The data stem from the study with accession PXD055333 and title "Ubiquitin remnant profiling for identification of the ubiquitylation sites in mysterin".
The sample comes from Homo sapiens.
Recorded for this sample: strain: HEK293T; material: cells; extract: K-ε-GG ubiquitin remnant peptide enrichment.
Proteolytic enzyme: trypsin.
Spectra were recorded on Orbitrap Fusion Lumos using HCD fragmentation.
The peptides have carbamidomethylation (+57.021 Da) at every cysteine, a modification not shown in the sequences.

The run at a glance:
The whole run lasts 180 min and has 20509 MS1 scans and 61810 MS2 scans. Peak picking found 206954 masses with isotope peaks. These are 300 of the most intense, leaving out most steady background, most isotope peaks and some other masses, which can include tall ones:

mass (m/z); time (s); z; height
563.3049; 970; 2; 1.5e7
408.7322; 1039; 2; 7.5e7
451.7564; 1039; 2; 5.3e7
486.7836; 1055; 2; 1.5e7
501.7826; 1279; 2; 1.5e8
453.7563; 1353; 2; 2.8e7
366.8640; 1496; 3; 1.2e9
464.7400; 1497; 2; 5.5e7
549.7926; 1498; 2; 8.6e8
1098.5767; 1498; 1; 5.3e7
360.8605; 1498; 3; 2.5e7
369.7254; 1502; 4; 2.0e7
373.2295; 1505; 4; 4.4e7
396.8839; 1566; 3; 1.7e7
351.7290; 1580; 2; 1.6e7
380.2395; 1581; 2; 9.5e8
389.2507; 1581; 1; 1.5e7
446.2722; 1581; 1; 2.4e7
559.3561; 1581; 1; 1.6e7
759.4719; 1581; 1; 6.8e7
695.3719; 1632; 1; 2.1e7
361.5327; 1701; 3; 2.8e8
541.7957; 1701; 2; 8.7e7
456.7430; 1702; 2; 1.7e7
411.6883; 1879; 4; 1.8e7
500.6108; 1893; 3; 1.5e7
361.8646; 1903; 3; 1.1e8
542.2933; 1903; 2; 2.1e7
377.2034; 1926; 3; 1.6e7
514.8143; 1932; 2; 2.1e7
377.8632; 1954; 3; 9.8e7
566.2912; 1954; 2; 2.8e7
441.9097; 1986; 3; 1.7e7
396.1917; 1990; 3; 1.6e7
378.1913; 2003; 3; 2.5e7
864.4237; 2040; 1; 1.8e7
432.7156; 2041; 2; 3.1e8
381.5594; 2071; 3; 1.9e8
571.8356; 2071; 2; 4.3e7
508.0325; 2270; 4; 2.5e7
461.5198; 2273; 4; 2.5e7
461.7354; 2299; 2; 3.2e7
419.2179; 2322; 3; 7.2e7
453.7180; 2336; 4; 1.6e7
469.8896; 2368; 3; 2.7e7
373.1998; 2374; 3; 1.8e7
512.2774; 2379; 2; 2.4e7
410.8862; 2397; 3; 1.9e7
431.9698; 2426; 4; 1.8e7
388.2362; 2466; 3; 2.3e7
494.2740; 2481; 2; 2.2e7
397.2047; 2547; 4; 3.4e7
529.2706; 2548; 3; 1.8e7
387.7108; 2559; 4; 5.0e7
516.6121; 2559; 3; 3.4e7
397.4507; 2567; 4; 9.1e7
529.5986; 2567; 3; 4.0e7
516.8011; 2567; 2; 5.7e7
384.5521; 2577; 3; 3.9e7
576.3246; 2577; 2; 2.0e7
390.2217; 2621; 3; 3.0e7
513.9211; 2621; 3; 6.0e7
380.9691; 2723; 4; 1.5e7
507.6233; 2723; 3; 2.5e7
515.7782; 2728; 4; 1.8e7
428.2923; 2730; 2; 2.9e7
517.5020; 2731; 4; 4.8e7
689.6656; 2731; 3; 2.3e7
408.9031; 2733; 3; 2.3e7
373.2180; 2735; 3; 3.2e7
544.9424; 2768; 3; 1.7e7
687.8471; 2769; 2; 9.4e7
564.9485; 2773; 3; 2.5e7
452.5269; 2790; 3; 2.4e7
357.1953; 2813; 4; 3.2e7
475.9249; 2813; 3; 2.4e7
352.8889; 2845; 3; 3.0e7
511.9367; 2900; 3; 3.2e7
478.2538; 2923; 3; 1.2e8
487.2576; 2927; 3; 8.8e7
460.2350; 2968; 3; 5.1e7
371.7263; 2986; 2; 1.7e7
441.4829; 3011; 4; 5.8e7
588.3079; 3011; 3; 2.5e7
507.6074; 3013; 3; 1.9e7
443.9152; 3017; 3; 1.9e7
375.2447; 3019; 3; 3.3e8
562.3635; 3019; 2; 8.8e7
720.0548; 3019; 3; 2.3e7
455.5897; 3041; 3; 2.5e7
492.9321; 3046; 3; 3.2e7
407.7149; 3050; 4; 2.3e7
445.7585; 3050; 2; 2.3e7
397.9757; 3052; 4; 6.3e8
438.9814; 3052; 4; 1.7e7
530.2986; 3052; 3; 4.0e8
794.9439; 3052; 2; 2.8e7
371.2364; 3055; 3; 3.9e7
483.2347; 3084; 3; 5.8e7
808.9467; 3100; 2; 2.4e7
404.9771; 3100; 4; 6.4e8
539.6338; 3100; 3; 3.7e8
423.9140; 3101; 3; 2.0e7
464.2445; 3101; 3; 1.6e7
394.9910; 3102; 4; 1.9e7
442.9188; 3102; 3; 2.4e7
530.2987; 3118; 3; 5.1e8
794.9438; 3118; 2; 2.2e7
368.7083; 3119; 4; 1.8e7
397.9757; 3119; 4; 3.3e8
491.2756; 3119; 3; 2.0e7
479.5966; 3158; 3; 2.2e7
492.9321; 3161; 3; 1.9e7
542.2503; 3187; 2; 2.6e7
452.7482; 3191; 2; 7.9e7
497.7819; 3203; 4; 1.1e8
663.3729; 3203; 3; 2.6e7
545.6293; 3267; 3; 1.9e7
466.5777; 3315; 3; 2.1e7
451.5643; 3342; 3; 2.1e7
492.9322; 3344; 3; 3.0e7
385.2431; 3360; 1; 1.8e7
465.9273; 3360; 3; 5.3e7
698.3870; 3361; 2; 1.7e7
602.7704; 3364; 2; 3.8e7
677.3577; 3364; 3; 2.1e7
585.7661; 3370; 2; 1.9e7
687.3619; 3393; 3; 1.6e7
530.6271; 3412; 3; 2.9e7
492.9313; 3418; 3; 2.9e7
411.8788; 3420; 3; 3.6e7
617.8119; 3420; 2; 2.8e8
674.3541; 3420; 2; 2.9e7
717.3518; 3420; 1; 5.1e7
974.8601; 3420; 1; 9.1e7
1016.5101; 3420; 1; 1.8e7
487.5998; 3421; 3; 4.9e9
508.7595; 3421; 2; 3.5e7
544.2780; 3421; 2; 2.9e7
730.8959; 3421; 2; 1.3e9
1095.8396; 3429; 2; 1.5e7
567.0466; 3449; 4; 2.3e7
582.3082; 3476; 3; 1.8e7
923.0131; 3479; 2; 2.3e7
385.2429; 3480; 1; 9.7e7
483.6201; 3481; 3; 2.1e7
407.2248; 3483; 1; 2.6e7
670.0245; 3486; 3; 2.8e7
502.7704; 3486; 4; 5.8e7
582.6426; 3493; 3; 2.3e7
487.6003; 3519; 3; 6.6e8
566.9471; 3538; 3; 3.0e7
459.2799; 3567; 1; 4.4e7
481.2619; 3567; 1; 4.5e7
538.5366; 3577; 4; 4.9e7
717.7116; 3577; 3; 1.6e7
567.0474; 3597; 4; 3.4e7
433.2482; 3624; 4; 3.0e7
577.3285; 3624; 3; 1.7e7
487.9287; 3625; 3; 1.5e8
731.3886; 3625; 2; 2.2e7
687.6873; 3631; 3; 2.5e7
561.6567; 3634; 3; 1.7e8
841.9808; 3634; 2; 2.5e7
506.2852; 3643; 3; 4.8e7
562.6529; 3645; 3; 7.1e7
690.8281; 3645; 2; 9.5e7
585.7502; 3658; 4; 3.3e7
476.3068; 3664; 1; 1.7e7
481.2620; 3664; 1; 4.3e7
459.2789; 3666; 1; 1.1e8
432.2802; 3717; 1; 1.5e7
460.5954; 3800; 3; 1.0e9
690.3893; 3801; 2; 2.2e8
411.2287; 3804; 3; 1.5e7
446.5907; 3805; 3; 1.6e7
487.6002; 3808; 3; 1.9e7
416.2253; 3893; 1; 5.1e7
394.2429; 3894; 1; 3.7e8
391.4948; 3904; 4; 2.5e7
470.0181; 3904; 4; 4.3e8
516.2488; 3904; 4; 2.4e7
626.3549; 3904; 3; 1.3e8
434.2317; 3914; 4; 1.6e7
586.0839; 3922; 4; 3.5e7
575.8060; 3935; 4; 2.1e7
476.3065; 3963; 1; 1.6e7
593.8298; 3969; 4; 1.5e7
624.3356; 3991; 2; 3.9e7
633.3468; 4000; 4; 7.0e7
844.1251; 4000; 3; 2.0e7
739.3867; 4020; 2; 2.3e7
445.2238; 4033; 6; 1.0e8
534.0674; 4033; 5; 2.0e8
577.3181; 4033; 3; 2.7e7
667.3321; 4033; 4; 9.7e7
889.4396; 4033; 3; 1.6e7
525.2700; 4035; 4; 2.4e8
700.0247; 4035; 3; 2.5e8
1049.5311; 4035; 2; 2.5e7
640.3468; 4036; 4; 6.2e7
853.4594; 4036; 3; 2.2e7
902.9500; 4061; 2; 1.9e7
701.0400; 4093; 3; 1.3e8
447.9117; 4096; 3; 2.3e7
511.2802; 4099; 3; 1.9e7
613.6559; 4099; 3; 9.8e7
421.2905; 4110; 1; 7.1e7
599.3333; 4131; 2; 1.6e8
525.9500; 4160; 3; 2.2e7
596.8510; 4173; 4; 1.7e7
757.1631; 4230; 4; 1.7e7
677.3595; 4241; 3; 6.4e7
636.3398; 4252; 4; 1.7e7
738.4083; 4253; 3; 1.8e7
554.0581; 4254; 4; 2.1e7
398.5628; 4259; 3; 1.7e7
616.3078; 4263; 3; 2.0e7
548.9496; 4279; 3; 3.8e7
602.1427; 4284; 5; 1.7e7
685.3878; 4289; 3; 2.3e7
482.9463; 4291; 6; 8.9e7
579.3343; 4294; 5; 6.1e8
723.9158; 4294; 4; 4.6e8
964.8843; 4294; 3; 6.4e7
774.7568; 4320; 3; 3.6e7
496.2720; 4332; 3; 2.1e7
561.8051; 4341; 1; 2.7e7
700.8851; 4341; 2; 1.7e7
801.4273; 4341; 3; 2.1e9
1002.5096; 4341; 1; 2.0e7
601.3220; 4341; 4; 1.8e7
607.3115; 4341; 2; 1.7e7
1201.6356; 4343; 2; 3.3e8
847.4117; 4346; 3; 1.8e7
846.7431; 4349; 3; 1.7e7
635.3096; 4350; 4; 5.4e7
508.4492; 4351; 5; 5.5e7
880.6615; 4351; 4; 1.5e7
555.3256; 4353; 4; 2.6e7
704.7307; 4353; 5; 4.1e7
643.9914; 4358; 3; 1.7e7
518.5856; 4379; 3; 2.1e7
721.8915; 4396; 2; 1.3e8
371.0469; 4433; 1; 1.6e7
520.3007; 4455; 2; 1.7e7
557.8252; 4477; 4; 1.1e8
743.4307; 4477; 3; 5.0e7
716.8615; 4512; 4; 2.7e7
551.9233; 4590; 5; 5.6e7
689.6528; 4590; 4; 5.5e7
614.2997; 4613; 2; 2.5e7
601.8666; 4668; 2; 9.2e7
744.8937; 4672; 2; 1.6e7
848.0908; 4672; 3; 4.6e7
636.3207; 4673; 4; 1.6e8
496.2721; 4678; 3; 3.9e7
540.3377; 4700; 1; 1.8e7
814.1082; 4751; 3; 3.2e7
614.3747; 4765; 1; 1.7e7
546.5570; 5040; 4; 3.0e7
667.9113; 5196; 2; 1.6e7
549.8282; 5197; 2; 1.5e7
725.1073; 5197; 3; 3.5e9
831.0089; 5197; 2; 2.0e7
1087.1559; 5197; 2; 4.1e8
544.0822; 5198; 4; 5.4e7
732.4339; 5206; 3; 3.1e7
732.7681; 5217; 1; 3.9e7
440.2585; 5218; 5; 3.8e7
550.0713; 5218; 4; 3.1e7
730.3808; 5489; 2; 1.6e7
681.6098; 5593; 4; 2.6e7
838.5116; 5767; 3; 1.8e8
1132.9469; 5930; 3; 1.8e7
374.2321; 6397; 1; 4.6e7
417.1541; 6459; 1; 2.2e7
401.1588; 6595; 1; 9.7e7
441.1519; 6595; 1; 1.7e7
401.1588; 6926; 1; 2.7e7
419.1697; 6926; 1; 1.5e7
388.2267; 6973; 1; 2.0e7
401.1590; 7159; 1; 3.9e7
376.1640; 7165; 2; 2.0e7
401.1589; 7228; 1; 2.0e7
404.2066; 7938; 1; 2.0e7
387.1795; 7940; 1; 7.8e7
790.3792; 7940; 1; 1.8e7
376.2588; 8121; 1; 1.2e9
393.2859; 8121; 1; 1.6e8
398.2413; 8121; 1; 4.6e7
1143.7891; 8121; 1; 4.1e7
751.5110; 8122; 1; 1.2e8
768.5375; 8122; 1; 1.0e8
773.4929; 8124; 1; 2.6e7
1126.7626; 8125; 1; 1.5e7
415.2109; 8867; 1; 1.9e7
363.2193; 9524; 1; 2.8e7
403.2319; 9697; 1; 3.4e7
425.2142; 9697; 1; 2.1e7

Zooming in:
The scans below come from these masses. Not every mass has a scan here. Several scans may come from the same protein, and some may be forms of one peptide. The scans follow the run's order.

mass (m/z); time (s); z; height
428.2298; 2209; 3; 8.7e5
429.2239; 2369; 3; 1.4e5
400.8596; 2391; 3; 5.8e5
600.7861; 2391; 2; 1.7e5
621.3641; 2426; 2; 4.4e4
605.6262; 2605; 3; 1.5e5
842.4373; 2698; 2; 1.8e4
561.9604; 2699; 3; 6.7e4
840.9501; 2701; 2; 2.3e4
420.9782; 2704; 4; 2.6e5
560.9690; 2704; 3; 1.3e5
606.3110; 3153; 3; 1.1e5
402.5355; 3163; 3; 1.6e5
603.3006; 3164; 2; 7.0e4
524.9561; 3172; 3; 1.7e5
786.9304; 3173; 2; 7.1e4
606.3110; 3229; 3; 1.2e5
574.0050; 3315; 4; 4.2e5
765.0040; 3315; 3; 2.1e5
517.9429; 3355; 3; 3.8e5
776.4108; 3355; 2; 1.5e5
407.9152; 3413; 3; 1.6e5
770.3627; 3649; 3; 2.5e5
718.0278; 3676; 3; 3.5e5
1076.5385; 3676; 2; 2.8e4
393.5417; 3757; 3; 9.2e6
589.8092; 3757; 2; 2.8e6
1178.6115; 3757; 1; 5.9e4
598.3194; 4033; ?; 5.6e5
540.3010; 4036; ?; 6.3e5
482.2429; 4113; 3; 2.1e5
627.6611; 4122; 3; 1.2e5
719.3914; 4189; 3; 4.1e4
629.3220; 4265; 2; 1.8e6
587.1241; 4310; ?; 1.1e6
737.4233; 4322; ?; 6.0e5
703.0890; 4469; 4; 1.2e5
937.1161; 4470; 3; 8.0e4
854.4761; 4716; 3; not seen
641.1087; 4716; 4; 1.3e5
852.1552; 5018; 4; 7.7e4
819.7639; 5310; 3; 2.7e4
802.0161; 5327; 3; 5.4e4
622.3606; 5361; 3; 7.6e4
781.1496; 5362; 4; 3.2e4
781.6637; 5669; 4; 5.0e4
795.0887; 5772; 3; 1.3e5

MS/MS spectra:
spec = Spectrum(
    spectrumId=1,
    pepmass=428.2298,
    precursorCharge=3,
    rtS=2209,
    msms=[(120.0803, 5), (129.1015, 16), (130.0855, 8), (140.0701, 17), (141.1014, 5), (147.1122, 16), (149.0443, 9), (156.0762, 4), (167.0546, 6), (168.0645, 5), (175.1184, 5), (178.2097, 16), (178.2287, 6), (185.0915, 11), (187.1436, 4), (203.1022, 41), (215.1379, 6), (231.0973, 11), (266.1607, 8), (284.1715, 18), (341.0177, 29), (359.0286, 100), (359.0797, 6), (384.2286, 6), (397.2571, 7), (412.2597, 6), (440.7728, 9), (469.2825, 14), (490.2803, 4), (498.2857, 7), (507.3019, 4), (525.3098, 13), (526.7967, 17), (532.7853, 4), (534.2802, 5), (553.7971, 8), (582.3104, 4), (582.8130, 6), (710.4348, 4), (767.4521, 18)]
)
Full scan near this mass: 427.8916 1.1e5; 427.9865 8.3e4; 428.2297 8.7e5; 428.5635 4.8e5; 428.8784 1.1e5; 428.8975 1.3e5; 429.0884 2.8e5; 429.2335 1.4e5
Proposed sequence: TEDGLK[+114.0429]QLHK
Posterior probability: 99%
Peak identities: y1 at 147.1122, y2 at 284.1715, y3 at 397.2571, y4 at 525.3098, y5 at 767.4521, y5++ at 384.2286, y6++ at 440.7728, y7++ at 469.2825, y8++ at 526.7967, b2 at 231.0973, y1-H2O at 129.1015, y1-NH3 at 130.0855, y2-H2O at 266.1607, y4-H2O at 507.3019, y9-H2O++ at 582.3104, a2 at 203.1022, y9-H2O++ iso1 at 582.8130

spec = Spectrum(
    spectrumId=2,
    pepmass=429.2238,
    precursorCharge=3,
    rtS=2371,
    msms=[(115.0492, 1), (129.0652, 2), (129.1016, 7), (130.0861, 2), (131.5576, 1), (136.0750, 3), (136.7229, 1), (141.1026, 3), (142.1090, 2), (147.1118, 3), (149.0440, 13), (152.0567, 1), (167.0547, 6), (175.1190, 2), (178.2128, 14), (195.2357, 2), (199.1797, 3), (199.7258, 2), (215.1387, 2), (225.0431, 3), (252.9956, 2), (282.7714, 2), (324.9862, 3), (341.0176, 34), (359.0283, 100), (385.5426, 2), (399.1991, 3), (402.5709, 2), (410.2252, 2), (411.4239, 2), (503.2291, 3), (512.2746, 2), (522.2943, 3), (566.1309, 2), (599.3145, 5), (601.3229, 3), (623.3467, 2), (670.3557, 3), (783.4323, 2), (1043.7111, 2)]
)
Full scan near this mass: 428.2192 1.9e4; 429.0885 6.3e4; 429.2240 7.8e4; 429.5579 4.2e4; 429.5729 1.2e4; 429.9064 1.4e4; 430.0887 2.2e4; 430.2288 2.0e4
Proposed sequence: MK[+114.0429]ELASLHDK
Posterior probability: 90%
Peak identities: y1 at 147.1118, y3 at 399.1991, y4 at 512.2746, y5 at 599.3145, y6 at 670.3557, y7 at 783.4323, y9+++ at 385.5426, b3 at 503.2291, y1-H2O at 129.1016, y1-NH3 at 130.0861

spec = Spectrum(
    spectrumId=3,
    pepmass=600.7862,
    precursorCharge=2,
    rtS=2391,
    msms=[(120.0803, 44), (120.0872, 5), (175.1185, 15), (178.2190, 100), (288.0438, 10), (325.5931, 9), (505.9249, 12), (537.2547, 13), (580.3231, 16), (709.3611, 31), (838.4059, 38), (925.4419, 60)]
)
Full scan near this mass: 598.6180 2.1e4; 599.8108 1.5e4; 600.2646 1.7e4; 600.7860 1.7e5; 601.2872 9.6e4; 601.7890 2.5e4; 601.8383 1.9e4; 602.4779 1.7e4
Proposed sequence: GAFSEEYK[+114.0429]R
Posterior probability: 99%
Peak identities: y1 at 175.1185, y3 at 580.3231, y4 at 709.3611, y5 at 838.4059, y6 at 925.4419, F immonium at 120.0803

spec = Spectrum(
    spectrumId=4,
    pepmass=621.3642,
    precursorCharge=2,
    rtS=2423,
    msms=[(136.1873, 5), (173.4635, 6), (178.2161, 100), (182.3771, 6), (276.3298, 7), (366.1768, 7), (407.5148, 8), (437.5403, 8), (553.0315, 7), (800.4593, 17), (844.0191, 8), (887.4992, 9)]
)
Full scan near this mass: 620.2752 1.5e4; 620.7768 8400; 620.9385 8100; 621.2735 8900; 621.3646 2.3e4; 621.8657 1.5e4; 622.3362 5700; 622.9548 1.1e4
Proposed sequence: LIQSPVTNK[+114.0429]K
Posterior probability: 55%
Close rivals: LIQSPVTNKK[+114.0429], 5%; something else, 40%
Peak identities (best match): y6 at 800.4593, y7 at 887.4992

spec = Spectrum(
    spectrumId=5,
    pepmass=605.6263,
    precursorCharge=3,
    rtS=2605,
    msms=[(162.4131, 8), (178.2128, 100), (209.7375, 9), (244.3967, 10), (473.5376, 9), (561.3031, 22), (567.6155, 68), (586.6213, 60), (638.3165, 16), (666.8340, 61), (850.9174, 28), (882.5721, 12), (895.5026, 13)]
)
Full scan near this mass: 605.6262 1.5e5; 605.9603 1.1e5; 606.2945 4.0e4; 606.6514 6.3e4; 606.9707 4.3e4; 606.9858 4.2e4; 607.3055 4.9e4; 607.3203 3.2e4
Proposed sequence: [-17.0265]-QEK[+114.0429]GGSRGEEVGELSR
Posterior probability: 60%
Close rivals: something else, 40%
Peak identities: y5 at 561.3031, y12++ at 638.3165, y13++ at 666.8340

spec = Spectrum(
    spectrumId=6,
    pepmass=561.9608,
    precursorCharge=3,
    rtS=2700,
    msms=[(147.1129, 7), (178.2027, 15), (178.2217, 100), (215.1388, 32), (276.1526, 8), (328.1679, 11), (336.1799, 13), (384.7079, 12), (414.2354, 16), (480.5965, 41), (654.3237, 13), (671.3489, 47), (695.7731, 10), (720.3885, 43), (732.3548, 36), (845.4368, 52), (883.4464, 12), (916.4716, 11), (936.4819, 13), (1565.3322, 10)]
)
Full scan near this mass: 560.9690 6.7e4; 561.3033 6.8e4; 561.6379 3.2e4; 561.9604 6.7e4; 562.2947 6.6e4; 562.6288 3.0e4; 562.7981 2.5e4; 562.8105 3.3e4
Proposed sequence: IK[+114.0429]NSNPALNDNLEK
Posterior probability: 90%
Peak identities: y1 at 147.1129, y2 at 276.1526, y6 at 732.3548, y7 at 845.4368, y8 at 916.4716, b5 at 671.3489, b5++ at 336.1799, b6++ at 384.7079, b5-NH3 at 654.3237

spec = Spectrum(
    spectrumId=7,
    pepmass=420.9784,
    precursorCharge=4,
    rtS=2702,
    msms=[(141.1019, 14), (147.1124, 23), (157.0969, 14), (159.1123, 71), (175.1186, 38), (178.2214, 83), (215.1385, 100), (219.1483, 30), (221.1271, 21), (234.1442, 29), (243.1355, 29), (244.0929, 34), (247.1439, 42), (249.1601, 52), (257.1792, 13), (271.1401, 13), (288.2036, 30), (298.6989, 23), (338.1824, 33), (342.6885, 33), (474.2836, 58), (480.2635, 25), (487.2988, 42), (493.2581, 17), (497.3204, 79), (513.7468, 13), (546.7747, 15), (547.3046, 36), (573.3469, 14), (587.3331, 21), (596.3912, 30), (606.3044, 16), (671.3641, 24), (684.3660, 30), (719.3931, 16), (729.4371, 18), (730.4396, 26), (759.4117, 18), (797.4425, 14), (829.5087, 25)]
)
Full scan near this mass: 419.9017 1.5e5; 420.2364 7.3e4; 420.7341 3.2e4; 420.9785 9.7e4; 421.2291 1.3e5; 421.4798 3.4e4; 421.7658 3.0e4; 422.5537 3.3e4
Proposed sequence: LEPSNK[+114.0429]TIHAELSK
Posterior probability: 99%
Peak identities: y1 at 147.1124, y2 at 234.1442, y5 at 547.3046, y6 at 684.3660, y6++ at 342.6885, y7 at 797.4425, y11++ at 671.3641, y12+++ at 480.2635, b2 at 243.1355, a2 at 215.1385

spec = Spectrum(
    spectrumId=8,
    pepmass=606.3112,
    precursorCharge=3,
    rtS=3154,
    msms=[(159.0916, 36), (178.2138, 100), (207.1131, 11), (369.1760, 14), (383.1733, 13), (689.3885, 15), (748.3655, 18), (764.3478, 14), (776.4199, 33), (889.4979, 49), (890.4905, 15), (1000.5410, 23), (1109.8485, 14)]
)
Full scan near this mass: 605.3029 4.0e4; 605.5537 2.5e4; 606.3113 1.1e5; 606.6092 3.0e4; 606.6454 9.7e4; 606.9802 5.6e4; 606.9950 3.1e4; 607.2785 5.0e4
Proposed sequence: EK[+114.0429]NQWQLSADDLKK
Posterior probability: 60%
Close rivals: something else, 40%
Peak identities: y6 at 689.3885, y7 at 776.4199, y8 at 889.4979, y9-NH3 at 1000.5410, W immonium at 159.0916

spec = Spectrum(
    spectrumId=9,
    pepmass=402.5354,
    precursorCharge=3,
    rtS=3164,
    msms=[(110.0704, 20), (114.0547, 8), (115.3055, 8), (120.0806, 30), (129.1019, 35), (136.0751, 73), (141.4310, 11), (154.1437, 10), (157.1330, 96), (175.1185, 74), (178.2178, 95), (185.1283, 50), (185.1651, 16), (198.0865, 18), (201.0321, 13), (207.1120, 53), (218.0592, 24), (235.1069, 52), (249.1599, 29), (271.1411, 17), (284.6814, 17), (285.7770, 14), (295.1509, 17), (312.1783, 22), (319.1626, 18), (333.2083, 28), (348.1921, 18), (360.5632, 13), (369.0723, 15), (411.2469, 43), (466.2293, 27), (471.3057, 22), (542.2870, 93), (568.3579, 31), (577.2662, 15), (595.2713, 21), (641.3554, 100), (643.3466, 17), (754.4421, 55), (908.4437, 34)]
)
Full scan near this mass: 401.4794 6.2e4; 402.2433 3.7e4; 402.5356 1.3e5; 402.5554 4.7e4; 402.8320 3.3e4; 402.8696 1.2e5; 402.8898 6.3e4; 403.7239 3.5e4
Proposed sequence: GCAYIVMVHR
Posterior probability: 99%
Peak identities: y1 at 175.1185, y2 at 312.1783, y3 at 411.2469, y4 at 542.2870, y5 at 641.3554, y6 at 754.4421, b2 at 218.0592, y2-NH3 at 295.1509, int. AYI at 348.1921, H immonium at 110.0704, Y immonium at 136.0751

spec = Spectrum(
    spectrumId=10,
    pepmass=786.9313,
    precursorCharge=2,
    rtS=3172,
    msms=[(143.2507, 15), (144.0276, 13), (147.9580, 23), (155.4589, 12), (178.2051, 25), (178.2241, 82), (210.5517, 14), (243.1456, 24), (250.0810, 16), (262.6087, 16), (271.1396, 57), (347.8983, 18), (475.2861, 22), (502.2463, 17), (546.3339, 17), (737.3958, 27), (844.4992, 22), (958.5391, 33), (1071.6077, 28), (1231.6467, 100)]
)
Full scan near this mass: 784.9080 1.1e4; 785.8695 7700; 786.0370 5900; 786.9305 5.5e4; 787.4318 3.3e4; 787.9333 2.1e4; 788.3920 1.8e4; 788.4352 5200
Proposed sequence: VK[+114.0429]CLNNLAASQLK
Posterior probability: 99%
Peak identities: y4 at 475.2861, y5 at 546.3339, y8 at 844.4992, y9 at 958.5391, y10 at 1071.6077, y11 at 1231.6467, y12++ at 737.3958, b3 at 502.2463

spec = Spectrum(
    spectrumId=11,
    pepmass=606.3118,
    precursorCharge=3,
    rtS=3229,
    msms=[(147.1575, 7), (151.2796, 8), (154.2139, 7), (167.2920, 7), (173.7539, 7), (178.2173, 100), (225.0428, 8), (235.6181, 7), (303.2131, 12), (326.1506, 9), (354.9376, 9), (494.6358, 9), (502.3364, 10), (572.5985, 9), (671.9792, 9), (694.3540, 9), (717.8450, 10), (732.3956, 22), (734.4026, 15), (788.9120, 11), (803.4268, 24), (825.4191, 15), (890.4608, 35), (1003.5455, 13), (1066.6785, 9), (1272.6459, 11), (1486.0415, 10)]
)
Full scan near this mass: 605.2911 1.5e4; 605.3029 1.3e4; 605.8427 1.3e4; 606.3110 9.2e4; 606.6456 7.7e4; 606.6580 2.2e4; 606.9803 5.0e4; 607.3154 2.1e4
Proposed sequence: EKNQWQLSADDLK[+114.0429]K
Posterior probability: 75%
Close rivals: EKNQWQLSADDLKK[+114.0429], 10%
Peak identities (best match): y3 at 502.3364, y5 at 732.3956, y6 at 803.4268, y7 at 890.4608, y8 at 1003.5455

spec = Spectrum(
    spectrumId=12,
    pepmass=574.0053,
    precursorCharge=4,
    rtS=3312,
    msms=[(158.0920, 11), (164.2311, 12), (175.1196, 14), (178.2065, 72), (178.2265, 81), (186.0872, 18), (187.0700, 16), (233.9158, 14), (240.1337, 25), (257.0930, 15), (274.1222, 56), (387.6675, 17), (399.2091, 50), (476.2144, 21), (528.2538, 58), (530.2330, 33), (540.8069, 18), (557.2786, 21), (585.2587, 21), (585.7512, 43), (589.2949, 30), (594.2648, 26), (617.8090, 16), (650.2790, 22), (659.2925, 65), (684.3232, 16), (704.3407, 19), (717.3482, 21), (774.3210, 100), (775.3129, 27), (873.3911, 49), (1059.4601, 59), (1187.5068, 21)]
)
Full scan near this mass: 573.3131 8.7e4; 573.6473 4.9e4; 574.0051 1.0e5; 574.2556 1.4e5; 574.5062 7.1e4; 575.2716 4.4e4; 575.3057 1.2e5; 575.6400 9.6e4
Proposed sequence: LCFK[+114.0429]ENAEQGEVDMESHR
Posterior probability: 99%
Peak identities: y1 at 175.1196, y3 at 399.2091, y4 at 528.2538, y5 at 659.2925, y6 at 774.3210, y6++ at 387.6675, y7 at 873.3911, y9 at 1059.4601, y9++ at 530.2330, y10 at 1187.5068, y10++ at 594.2648, b2 at 274.1222, y1-NH3 at 158.0920, y10-H2O++ at 585.2587, y10-NH3++ at 585.7512, y11-NH3++ at 650.2790, int. NA at 186.0872, int. GE at 187.0700

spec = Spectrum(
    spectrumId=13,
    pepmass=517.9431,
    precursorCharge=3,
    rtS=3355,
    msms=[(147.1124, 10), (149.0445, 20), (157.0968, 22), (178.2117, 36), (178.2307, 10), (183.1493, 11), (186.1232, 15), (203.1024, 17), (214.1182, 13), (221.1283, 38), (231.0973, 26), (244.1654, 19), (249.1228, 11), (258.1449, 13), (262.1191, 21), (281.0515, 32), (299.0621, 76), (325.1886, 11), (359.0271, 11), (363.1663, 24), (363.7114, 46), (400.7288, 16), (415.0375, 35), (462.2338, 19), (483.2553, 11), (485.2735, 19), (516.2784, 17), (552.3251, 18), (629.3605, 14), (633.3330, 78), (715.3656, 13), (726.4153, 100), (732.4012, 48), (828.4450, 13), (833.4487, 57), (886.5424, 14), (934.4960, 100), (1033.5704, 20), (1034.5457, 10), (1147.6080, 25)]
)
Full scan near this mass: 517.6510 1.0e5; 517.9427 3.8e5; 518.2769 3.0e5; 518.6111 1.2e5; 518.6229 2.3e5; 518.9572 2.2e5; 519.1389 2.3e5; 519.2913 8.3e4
Proposed sequence: GVTFNVTTVDTK[+114.0429]R
Posterior probability: 99%
Peak identities: y4 at 633.3330, y5 at 732.4012, y6 at 833.4487, y7 at 934.4960, y8 at 1033.5704, y9 at 1147.6080, b2 at 157.0968, b3 at 258.1449, int. TFN at 363.1663, int. VTFN at 462.2338

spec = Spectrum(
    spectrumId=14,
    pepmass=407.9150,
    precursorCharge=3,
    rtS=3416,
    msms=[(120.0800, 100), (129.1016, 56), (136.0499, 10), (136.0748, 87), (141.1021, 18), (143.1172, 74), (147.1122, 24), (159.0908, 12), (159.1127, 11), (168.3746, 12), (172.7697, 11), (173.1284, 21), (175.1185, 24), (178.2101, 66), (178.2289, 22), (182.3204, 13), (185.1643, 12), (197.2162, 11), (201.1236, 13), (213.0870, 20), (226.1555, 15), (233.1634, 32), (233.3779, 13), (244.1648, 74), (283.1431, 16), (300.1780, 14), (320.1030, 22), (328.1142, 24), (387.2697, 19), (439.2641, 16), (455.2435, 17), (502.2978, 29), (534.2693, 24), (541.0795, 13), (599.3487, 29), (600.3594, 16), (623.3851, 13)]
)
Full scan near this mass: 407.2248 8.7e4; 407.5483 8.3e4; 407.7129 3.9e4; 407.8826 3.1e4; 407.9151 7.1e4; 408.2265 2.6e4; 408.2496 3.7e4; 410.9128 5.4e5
Proposed sequence: VPK[+114.0429]IAPDVLR
Posterior probability: 90%
Peak identities: y1 at 175.1185, y3 at 387.2697, y4 at 502.2978, y5 at 599.3487, y5++ at 300.1780, b3 at 439.2641, b5 at 623.3851

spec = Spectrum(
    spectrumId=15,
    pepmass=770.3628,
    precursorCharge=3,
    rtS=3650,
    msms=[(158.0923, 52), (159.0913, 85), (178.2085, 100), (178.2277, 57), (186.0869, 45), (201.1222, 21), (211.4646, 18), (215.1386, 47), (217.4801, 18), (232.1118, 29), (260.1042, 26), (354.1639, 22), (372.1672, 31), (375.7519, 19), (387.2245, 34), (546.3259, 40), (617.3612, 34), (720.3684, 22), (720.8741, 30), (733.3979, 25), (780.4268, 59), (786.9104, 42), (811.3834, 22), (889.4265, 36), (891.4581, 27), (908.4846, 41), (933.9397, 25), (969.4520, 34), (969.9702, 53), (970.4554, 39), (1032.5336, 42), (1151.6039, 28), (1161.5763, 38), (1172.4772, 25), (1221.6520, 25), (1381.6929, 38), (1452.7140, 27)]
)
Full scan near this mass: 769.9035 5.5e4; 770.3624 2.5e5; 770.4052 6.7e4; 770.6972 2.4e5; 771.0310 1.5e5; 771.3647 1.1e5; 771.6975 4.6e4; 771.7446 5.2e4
Proposed sequence: NAWADNANACAK[+114.0429]QYAGTGALK
Posterior probability: 99%
Peak identities: y6 at 546.3259, y7 at 617.3612, y8 at 780.4268, y9 at 908.4846, y11 at 1221.6520, y12 at 1381.6929, y13 at 1452.7140, y17++ at 933.9397, y18++ at 969.4520, b2 at 186.0869, b3 at 372.1672, y9-NH3 at 891.4581, a2 at 158.0923, W immonium at 159.0913

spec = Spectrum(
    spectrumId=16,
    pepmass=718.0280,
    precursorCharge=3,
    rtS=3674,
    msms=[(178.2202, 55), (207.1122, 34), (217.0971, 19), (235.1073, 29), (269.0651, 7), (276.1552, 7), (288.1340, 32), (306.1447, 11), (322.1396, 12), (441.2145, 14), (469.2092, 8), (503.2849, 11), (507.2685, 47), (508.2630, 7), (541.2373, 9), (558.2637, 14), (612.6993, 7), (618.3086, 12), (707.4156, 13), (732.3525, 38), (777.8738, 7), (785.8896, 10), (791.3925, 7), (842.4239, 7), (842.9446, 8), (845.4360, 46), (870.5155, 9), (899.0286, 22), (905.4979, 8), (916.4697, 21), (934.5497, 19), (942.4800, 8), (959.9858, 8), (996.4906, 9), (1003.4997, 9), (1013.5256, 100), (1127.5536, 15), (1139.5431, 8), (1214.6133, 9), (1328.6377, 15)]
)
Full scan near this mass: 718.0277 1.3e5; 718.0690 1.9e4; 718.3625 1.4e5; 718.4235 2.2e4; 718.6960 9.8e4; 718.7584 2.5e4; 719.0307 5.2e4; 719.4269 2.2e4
Relative to scan 6, the neutral mass is about 468.20 Da heavier. Recurring here: scan 6's y2, y6, y7 and y8. Moved by the same mass: scan 6's b5 to 1139.5431 (b9 here).
Proposed sequence: FSAYIK[+114.0429]NSNPALNDNLEK
Posterior probability: 99%
Peak identities: y2 at 276.1552, y4 at 503.2849, y5 at 618.3086, y6 at 732.3525, y7 at 845.4360, y8 at 916.4697, y9 at 1013.5256, y9++ at 507.2685, y10 at 1127.5536, y11 at 1214.6133, y12 at 1328.6377, y13++ at 785.8896, y14++ at 842.4239, b2 at 235.1073, b3 at 306.1447, b4 at 469.2092, b9 at 1139.5431, b17++ at 1003.4997, y9-NH3 at 996.4906, b2-H2O at 217.0971, b3-H2O at 288.1340, a2 at 207.1122, a4 at 441.2145, int. SAY at 322.1396, int. K[+114.0429]NSN at 558.2637

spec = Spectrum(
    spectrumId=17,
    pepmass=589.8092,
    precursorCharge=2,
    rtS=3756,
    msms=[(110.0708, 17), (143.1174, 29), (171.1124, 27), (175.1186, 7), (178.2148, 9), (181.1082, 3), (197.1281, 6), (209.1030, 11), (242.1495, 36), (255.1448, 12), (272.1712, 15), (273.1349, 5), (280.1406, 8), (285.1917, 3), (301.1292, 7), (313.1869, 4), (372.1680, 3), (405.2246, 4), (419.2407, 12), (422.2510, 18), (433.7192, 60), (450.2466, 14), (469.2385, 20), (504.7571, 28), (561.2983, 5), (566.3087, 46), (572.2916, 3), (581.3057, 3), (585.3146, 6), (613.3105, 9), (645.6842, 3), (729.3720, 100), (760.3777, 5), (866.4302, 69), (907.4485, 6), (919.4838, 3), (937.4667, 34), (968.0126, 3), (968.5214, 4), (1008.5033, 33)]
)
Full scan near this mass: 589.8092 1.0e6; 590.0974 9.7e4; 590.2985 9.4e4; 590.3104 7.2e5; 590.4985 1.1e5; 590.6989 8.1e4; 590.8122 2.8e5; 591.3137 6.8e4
Proposed sequence: GLAAHYFFPR
Posterior probability: 99%
Peak identities: y1 at 175.1186, y2 at 272.1712, y3 at 419.2407, y4 at 566.3087, y5 at 729.3720, y6 at 866.4302, y6++ at 433.7192, y7 at 937.4667, y7++ at 469.2385, y8 at 1008.5033, y8++ at 504.7571, y9++ at 561.2983, b2 at 171.1124, b3 at 242.1495, b4 at 313.1869, b5 at 450.2466, b6 at 613.3105, b7 at 760.3777, b8 at 907.4485, y2-NH3 at 255.1448, a2 at 143.1174, a4 at 285.1917, a5 at 422.2510, a6 at 585.3146, int. AH-CO at 181.1082, int. AH at 209.1030, int. HY-CO at 273.1349, int. AAH at 280.1406, int. HY at 301.1292, int. AHY at 372.1680, H immonium at 110.0708

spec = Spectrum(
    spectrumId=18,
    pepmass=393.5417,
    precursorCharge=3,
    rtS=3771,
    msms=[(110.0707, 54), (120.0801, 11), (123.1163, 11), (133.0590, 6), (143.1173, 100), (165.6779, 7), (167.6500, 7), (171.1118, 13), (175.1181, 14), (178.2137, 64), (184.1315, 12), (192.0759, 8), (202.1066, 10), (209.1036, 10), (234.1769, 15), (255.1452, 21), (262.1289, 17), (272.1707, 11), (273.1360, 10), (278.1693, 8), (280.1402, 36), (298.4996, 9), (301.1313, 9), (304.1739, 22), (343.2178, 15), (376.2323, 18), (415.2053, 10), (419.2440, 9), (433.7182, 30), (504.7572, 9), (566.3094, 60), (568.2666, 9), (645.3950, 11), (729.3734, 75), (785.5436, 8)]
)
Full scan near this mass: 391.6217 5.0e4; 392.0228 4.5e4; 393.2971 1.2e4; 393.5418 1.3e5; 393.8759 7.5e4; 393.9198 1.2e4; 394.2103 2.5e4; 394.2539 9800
The same neutral mass as scan 17, in a different charge state and at about the same time. Shared peaks include scan 17's b2, y1, y2, y3, y4, y5, y6++ and y8++.
Proposed sequence: GLAAHYFFPR
Posterior probability: 99%
Peak identities: y1 at 175.1181, y2 at 272.1707, y3 at 419.2440, y4 at 566.3094, y5 at 729.3734, y6++ at 433.7182, y8++ at 504.7572, b2 at 171.1118, y2-NH3 at 255.1452, a2 at 143.1173, int. AH at 209.1036, int. HY-CO at 273.1360, int. AAH at 280.1402, int. HY at 301.1313, H immonium at 110.0707, F immonium at 120.0801

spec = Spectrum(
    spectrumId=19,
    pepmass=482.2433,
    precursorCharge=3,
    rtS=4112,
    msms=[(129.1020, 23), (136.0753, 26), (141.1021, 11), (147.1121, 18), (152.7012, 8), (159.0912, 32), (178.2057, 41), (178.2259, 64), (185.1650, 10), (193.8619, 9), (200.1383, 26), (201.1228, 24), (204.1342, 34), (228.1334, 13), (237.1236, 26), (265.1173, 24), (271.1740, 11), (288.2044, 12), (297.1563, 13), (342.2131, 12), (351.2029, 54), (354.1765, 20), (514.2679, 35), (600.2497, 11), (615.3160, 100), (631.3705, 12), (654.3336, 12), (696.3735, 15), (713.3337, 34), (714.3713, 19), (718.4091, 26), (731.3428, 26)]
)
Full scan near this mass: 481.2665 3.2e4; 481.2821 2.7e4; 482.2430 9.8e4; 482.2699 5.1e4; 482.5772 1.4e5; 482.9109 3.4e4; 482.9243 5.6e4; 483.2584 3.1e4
Proposed sequence: EK[+114.0429]MDLVTYFGK
Posterior probability: 99%
Peak identities: y1 at 147.1121, y2 at 204.1342, y3 at 351.2029, y4 at 514.2679, y5 at 615.3160, y6 at 714.3713, b5 at 731.3428, y1-H2O at 129.1020, y6-H2O at 696.3735, b2-H2O at 354.1765, b4-H2O at 600.2497, b5-H2O at 713.3337, int. VT at 201.1228, int. TY-CO at 237.1236, int. TY at 265.1173, Y immonium at 136.0753

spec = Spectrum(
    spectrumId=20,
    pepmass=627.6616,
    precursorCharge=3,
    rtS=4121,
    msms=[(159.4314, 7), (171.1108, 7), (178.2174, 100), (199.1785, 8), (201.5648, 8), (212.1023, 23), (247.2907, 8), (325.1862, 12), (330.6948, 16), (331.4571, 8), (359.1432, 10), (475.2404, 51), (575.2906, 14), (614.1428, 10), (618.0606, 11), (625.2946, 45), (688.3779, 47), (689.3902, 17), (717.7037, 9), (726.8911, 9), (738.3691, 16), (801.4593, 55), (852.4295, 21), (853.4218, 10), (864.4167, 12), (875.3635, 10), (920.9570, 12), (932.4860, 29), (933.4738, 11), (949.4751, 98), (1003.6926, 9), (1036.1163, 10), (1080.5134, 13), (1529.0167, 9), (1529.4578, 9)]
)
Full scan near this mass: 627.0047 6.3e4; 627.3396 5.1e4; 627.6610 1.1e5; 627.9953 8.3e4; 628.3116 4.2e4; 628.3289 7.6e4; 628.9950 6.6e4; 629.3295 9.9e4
Proposed sequence: FK[+114.0429]GQILMPNIGYGSNK
Posterior probability: 90%
Peak identities: y6 at 625.2946, y7 at 738.3691, y8 at 852.4295, y9 at 949.4751, y9++ at 475.2404, y10 at 1080.5134, b4 at 575.2906, b5 at 688.3779, b6 at 801.4593, int. IG at 171.1108, int. PN at 212.1023, int. PNI at 325.1862

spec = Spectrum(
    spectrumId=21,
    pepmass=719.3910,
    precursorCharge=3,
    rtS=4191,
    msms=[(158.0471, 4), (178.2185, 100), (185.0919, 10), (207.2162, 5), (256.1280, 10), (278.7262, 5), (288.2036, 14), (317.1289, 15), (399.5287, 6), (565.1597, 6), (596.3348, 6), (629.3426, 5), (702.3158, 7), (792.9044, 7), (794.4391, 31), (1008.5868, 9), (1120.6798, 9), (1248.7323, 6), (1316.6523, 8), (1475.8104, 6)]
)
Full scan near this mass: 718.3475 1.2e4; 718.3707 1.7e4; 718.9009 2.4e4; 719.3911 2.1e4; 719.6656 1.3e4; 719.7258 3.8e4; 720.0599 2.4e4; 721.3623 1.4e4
Proposed sequence: [+42.0106]-AAAAK[+114.0429]PNNLSLVVHGPGDLR
Posterior probability: 60%
Close rivals: something else, 40%
Peak identities: y2 at 288.2036, y15++ at 794.4391, b2 at 185.0919, b3 at 256.1280

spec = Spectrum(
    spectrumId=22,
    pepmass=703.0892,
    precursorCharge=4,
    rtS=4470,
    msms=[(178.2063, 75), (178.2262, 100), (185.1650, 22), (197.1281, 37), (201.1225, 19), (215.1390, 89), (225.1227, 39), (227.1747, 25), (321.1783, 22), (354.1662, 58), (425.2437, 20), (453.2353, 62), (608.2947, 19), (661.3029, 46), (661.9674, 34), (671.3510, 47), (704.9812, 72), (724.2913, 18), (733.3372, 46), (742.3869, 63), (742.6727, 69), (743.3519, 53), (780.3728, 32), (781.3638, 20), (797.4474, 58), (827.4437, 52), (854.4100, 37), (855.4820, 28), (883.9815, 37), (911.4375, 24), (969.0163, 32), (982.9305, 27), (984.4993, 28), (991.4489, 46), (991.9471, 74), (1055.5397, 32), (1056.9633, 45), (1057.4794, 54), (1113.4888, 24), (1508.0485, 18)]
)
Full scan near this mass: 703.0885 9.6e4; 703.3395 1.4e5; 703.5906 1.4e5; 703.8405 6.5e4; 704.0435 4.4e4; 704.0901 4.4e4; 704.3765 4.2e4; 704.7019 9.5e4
Proposed sequence: ELEVLLMCNK[+114.0429]SYCAEIAHNVSSK
Posterior probability: 99%
Peak identities: y3 at 321.1783, y6 at 671.3510, y7 at 742.3869, y8 at 855.4820, y9 at 984.4993, y10 at 1055.5397, y11++ at 608.2947, y13++ at 733.3372, y14++ at 854.4100, y15++ at 911.4375, y16++ at 991.4489, y16+++ at 661.3029, y17++ at 1056.9633, y17+++ at 704.9812, y18++ at 1113.4888, y18+++ at 742.6727, y19+++ at 780.3728, y16-NH3++ at 982.9305, b2-H2O at 225.1227, b3-H2O at 354.1662, b4-H2O at 453.2353, a2 at 215.1390, int. LL at 227.1747, y16++ iso1 at 991.9471

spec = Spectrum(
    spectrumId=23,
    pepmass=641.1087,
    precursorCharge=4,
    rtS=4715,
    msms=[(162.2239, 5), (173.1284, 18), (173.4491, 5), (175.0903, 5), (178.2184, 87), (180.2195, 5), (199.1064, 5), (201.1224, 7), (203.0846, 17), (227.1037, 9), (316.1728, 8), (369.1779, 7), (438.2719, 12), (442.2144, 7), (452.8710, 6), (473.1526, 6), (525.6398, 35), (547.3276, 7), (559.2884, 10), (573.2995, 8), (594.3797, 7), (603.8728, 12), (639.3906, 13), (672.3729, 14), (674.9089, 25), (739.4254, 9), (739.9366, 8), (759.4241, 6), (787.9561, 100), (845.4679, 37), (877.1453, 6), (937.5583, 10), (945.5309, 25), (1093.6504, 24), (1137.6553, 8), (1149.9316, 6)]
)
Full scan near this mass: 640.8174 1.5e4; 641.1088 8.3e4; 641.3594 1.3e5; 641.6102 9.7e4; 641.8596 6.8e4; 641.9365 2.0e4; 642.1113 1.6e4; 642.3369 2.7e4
Proposed sequence: MALVSGISLDPEAAIGVTK[+114.0429]RPPPK
Posterior probability: 99%
Peak identities: y4 at 438.2719, y5 at 594.3797, y7 at 937.5583, y9 at 1093.6504, y9++ at 547.3276, y10++ at 603.8728, y11++ at 639.3906, y12++ at 674.9089, y13++ at 739.4254, y14++ at 787.9561, y14+++ at 525.6398, y15++ at 845.4679, y17++ at 945.5309, b2 at 203.0846, b3 at 316.1728, b6 at 559.2884, b7 at 672.3729, a2 at 175.0903, int. IS-CO at 173.1284, int. PE-CO at 199.1064, int. IS at 201.1224, int. PE at 227.1037, int. PEAA at 369.1779

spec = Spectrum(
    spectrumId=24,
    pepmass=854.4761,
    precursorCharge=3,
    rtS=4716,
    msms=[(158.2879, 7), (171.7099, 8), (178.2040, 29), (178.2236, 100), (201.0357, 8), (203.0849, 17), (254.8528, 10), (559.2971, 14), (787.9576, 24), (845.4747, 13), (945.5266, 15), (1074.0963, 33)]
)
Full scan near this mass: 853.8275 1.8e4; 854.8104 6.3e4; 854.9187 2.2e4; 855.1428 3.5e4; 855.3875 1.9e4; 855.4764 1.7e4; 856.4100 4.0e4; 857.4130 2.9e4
Same neutral mass as scan 23, in a different charge state and at about the same time. The peaks in common include that scan's b2, b6, y14++, y15++ and y17++.
Proposed sequence: MALVSGISLDPEAAIGVTK[+114.0429]RPPPK
Posterior probability: 70%
Close rivals: MALVSGISLDPEAAIGVTKRPPPK[+114.0429], 20%
Peak identities (best match): y14++ at 787.9576, y15++ at 845.4747, y17++ at 945.5266, y20++ at 1074.0963, b2 at 203.0849, b6 at 559.2971

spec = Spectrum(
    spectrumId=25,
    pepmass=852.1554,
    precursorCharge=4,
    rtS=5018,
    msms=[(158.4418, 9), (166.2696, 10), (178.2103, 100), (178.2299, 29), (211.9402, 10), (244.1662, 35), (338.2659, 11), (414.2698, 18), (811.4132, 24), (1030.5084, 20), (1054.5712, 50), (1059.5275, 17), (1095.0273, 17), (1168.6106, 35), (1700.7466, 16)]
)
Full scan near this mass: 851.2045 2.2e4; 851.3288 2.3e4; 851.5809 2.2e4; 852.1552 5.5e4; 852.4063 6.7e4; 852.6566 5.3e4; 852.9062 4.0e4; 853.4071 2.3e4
Proposed sequence: VKPEELESFCEGGMLDSDTLNPDWK[+114.0429]GIPK
Posterior probability: 60%
Close rivals: something else, 40%
Peak identities: y2 at 244.1662, y4 at 414.2698, y8 at 1054.5712, y9 at 1168.6106, b9 at 1059.5275, int. PDWK[+114.0429]GI at 811.4132

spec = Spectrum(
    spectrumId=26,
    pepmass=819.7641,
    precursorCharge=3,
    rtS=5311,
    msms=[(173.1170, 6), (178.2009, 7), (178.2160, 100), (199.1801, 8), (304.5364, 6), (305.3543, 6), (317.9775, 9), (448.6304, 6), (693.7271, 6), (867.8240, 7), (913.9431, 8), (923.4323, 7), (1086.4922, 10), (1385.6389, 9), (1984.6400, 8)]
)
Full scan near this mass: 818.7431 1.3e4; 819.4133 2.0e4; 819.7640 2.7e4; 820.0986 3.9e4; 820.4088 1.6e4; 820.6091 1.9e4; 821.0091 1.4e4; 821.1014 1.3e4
Proposed sequence: LLTQYILNLGK[+114.0429]YDQNYDIR
Posterior probability: 60%
Close rivals: something else, 40%
Peak identities: y7 at 923.4323, y8 at 1086.4922, y10 at 1385.6389, a2 at 199.1801

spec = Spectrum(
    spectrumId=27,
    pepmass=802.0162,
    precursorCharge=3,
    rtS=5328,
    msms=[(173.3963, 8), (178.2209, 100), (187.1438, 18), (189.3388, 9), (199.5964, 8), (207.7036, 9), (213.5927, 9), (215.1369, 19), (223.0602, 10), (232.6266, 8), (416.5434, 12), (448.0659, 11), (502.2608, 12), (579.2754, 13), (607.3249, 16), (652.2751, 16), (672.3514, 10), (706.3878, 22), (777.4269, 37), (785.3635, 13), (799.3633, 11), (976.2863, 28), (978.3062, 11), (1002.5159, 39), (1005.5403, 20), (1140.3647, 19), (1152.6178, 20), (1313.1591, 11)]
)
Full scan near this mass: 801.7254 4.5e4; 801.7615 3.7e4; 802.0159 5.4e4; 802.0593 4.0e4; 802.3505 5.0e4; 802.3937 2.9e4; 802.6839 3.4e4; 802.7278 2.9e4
Proposed sequence: TM[+15.9949]CECYDYLFDIAVSMK[+114.0429]K
Posterior probability: 80%
Close rivals: TM[+15.9949]CECYDYLFDIAVSMKK[+114.0429], 10%
Peak identities (best match): y4 at 607.3249, y5 at 706.3878, y6 at 777.4269, y8 at 1005.5403, y9 at 1152.6178, b7 at 976.2863

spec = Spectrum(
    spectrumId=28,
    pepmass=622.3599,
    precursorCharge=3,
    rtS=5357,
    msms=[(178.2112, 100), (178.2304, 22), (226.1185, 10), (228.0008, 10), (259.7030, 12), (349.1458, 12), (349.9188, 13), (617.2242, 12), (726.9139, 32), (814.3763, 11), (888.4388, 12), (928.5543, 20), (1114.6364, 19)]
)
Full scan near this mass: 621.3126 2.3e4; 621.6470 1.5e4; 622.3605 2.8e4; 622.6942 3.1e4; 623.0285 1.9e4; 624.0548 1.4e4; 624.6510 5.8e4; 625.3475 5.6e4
Proposed sequence: VALEPQLWELGK[+114.0429]VLR
Posterior probability: 60%
Close rivals: something else, 40%
Peak identities: y7 at 928.5543, y8 at 1114.6364, y11++ at 726.9139

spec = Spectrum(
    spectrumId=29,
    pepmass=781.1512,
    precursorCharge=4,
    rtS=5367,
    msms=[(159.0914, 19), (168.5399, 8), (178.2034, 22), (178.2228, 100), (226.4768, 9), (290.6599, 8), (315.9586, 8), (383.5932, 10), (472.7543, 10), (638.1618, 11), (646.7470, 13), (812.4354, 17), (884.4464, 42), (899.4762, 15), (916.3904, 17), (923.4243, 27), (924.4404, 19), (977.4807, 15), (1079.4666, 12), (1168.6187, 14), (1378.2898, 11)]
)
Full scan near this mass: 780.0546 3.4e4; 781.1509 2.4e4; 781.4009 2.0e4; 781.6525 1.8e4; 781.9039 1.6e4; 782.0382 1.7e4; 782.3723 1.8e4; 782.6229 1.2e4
Proposed sequence: VELSEQQLQLWPSDVDK[+114.0429]LSPTDNLPR
Posterior probability: 60%
Close rivals: something else, 40%
Peak identities: y7 at 812.4354, y15++ at 884.4464, y16++ at 977.4807, b10 at 1168.6187, W immonium at 159.0914

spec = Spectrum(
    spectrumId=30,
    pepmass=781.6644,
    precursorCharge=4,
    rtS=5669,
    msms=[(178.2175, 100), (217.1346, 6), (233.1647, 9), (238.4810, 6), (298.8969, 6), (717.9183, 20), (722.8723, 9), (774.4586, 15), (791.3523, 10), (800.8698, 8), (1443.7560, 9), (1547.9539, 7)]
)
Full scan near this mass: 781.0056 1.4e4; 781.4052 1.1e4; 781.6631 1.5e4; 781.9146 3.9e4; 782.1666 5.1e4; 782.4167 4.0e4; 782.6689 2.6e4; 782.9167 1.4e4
Proposed sequence: FLDGNELTLADCNLLPK[+114.0429]LHIVQVVCK
Posterior probability: 40%
Close rivals: FLDGNELTLADCNLLPKLHIVQVVCK[+114.0429], 20%; something else, 40%
Peak identities (best match): y11++ at 717.9183, y12++ at 774.4586, a2 at 233.1647

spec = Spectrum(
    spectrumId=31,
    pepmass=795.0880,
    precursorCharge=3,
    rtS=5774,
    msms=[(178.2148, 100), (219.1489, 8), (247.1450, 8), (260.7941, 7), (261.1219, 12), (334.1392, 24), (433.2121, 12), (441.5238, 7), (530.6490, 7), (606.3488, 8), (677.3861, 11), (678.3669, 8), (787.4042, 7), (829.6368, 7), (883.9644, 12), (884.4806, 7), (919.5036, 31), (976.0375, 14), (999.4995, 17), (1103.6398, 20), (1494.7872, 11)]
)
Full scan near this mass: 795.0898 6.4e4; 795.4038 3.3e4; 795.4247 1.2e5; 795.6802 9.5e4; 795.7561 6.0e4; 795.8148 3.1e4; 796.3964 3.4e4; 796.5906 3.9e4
Proposed sequence: ADFVLAANSYDLAIK[+114.0429]AITSSAK
Posterior probability: 90%
Peak identities: y6 at 606.3488, y7 at 677.3861, y8 at 919.5036, y10 at 1103.6398, y13 at 1494.7872, y16++ at 883.9644, y18++ at 976.0375, b3 at 334.1392, b4 at 433.2121, int. FV-CO at 219.1489, int. FV at 247.1450

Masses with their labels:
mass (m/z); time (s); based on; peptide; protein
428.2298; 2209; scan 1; TEDGLK[+114.0429]QLHK; STX16
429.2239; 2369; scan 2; MK[+114.0429]ELASLHDK; STX16
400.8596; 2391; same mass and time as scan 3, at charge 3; GAFSEEYK[+114.0429]R; CNP
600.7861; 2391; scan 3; GAFSEEYK[+114.0429]R; CNP
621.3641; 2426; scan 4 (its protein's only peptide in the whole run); LIQSPVTNK[+114.0429]K (uncertain); PIGW, if the peptide is right (rests on one peptide)
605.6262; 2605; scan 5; [-17.0265]-QEK[+114.0429]GGSRGEEVGELSR (uncertain); CNP, if the peptide is right
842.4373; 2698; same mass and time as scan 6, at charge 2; IK[+114.0429]NSNPALNDNLEK; CLIC1
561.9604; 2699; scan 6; IK[+114.0429]NSNPALNDNLEK; CLIC1
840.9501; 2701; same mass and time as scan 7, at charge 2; LEPSNK[+114.0429]TIHAELSK; FKBP8
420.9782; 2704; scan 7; LEPSNK[+114.0429]TIHAELSK; FKBP8
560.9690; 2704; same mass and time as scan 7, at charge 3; LEPSNK[+114.0429]TIHAELSK; FKBP8
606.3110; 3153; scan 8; EK[+114.0429]NQWQLSADDLKK (uncertain); CNP, if the peptide is right
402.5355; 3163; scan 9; GCAYIVMVHR; SCAF4
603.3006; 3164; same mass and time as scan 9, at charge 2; GCAYIVMVHR; SCAF4
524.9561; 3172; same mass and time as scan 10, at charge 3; VK[+114.0429]CLNNLAASQLK; FKBP8
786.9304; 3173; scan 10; VK[+114.0429]CLNNLAASQLK; FKBP8
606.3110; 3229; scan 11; EKNQWQLSADDLK[+114.0429]K (site uncertain); CNP
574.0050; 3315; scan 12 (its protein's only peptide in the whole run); LCFK[+114.0429]ENAEQGEVDMESHR; CD99 (rests on one peptide)
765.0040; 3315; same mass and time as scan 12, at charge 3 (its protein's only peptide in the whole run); LCFK[+114.0429]ENAEQGEVDMESHR; CD99 (rests on one peptide)
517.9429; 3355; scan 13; GVTFNVTTVDTK[+114.0429]R; CLIC1
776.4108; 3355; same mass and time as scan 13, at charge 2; GVTFNVTTVDTK[+114.0429]R; CLIC1
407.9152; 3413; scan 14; VPK[+114.0429]IAPDVLR; AP3B1
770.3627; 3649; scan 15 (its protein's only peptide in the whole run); NAWADNANACAK[+114.0429]QYAGTGALK; SACM1L (rests on one peptide)
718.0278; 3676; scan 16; FSAYIK[+114.0429]NSNPALNDNLEK; CLIC1
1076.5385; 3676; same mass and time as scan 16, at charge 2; FSAYIK[+114.0429]NSNPALNDNLEK; CLIC1
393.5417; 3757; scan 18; GLAAHYFFPR; AP3B1
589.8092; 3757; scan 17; GLAAHYFFPR; AP3B1
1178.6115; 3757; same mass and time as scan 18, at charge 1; GLAAHYFFPR; AP3B1
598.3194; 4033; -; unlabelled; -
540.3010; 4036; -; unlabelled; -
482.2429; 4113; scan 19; EK[+114.0429]MDLVTYFGK; CNP
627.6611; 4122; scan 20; FK[+114.0429]GQILMPNIGYGSNK; RPL32
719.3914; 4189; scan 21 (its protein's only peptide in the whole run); [+42.0106]-AAAAK[+114.0429]PNNLSLVVHGPGDLR (uncertain); SORD, if the peptide is right (rests on one peptide)
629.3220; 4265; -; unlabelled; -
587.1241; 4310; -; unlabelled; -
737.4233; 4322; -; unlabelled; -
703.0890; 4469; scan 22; ELEVLLMCNK[+114.0429]SYCAEIAHNVSSK; RPL32
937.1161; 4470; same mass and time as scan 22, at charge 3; ELEVLLMCNK[+114.0429]SYCAEIAHNVSSK; RPL32
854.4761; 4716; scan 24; MALVSGISLDPEAAIGVTK[+114.0429]RPPPK (site uncertain); STX16
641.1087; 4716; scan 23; MALVSGISLDPEAAIGVTK[+114.0429]RPPPK; STX16
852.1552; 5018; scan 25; VKPEELESFCEGGMLDSDTLNPDWK[+114.0429]GIPK (uncertain); SCAF4, if the peptide is right
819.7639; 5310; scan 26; LLTQYILNLGK[+114.0429]YDQNYDIR (uncertain); AP3B1, if the peptide is right
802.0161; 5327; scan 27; TM[+15.9949]CECYDYLFDIAVSMK[+114.0429]K (site uncertain); APIP
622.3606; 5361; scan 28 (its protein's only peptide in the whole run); VALEPQLWELGK[+114.0429]VLR (uncertain); LPCAT4, if the peptide is right (rests on one peptide)
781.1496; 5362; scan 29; VELSEQQLQLWPSDVDK[+114.0429]LSPTDNLPR (uncertain); CNP, if the peptide is right
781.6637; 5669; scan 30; FLDGNELTLADCNLLPK[+114.0429]LHIVQVVCK (only a guess); CLIC1, if the peptide is right
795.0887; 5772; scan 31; ADFVLAANSYDLAIK[+114.0429]AITSSAK; FKBP8

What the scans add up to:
- Scans 1, 2, 23 and 24: 3 peptides of Syntaxin-16 (STX16, O14662). These scans cover residues 54-77, 96-105 and 282-291 of its 325 residues.
- Scans 3, 11 and 19: 3 peptides of 2',3'-cyclic-nucleotide 3'-phosphodiesterase (CNP, P09543). These scans cover residues 94-102, 163-176 and 234-244 of its 421 residues. Scans 5, 8 and 29 may belong here too.
- Scans 6, 13 and 16: 3 peptides of Chloride intracellular channel protein 1 (CLIC1, O00299). These scans cover residues 38-50 and 114-131 of its 241 residues. Scan 30 may belong here too.
- Scans 7, 10 and 31: 3 peptides of Peptidyl-prolyl cis-trans isomerase FKBP8 (FKBP8, Q14318). These scans cover residues 235-256, 272-284 and 335-348 of its 412 residues.
- Scans 14, 17 and 18: 2 peptides of AP-3 complex subunit beta-1 (AP3B1, O00203). These scans cover residues 510-519 and 881-890 of its 1094 residues. Scan 26 may belong here too.
- Scans 20 and 22: 2 peptides of Large ribosomal subunit protein eL32 (RPL32, P62910). These scans cover residues 49-64 and 84-106 of its 135 residues.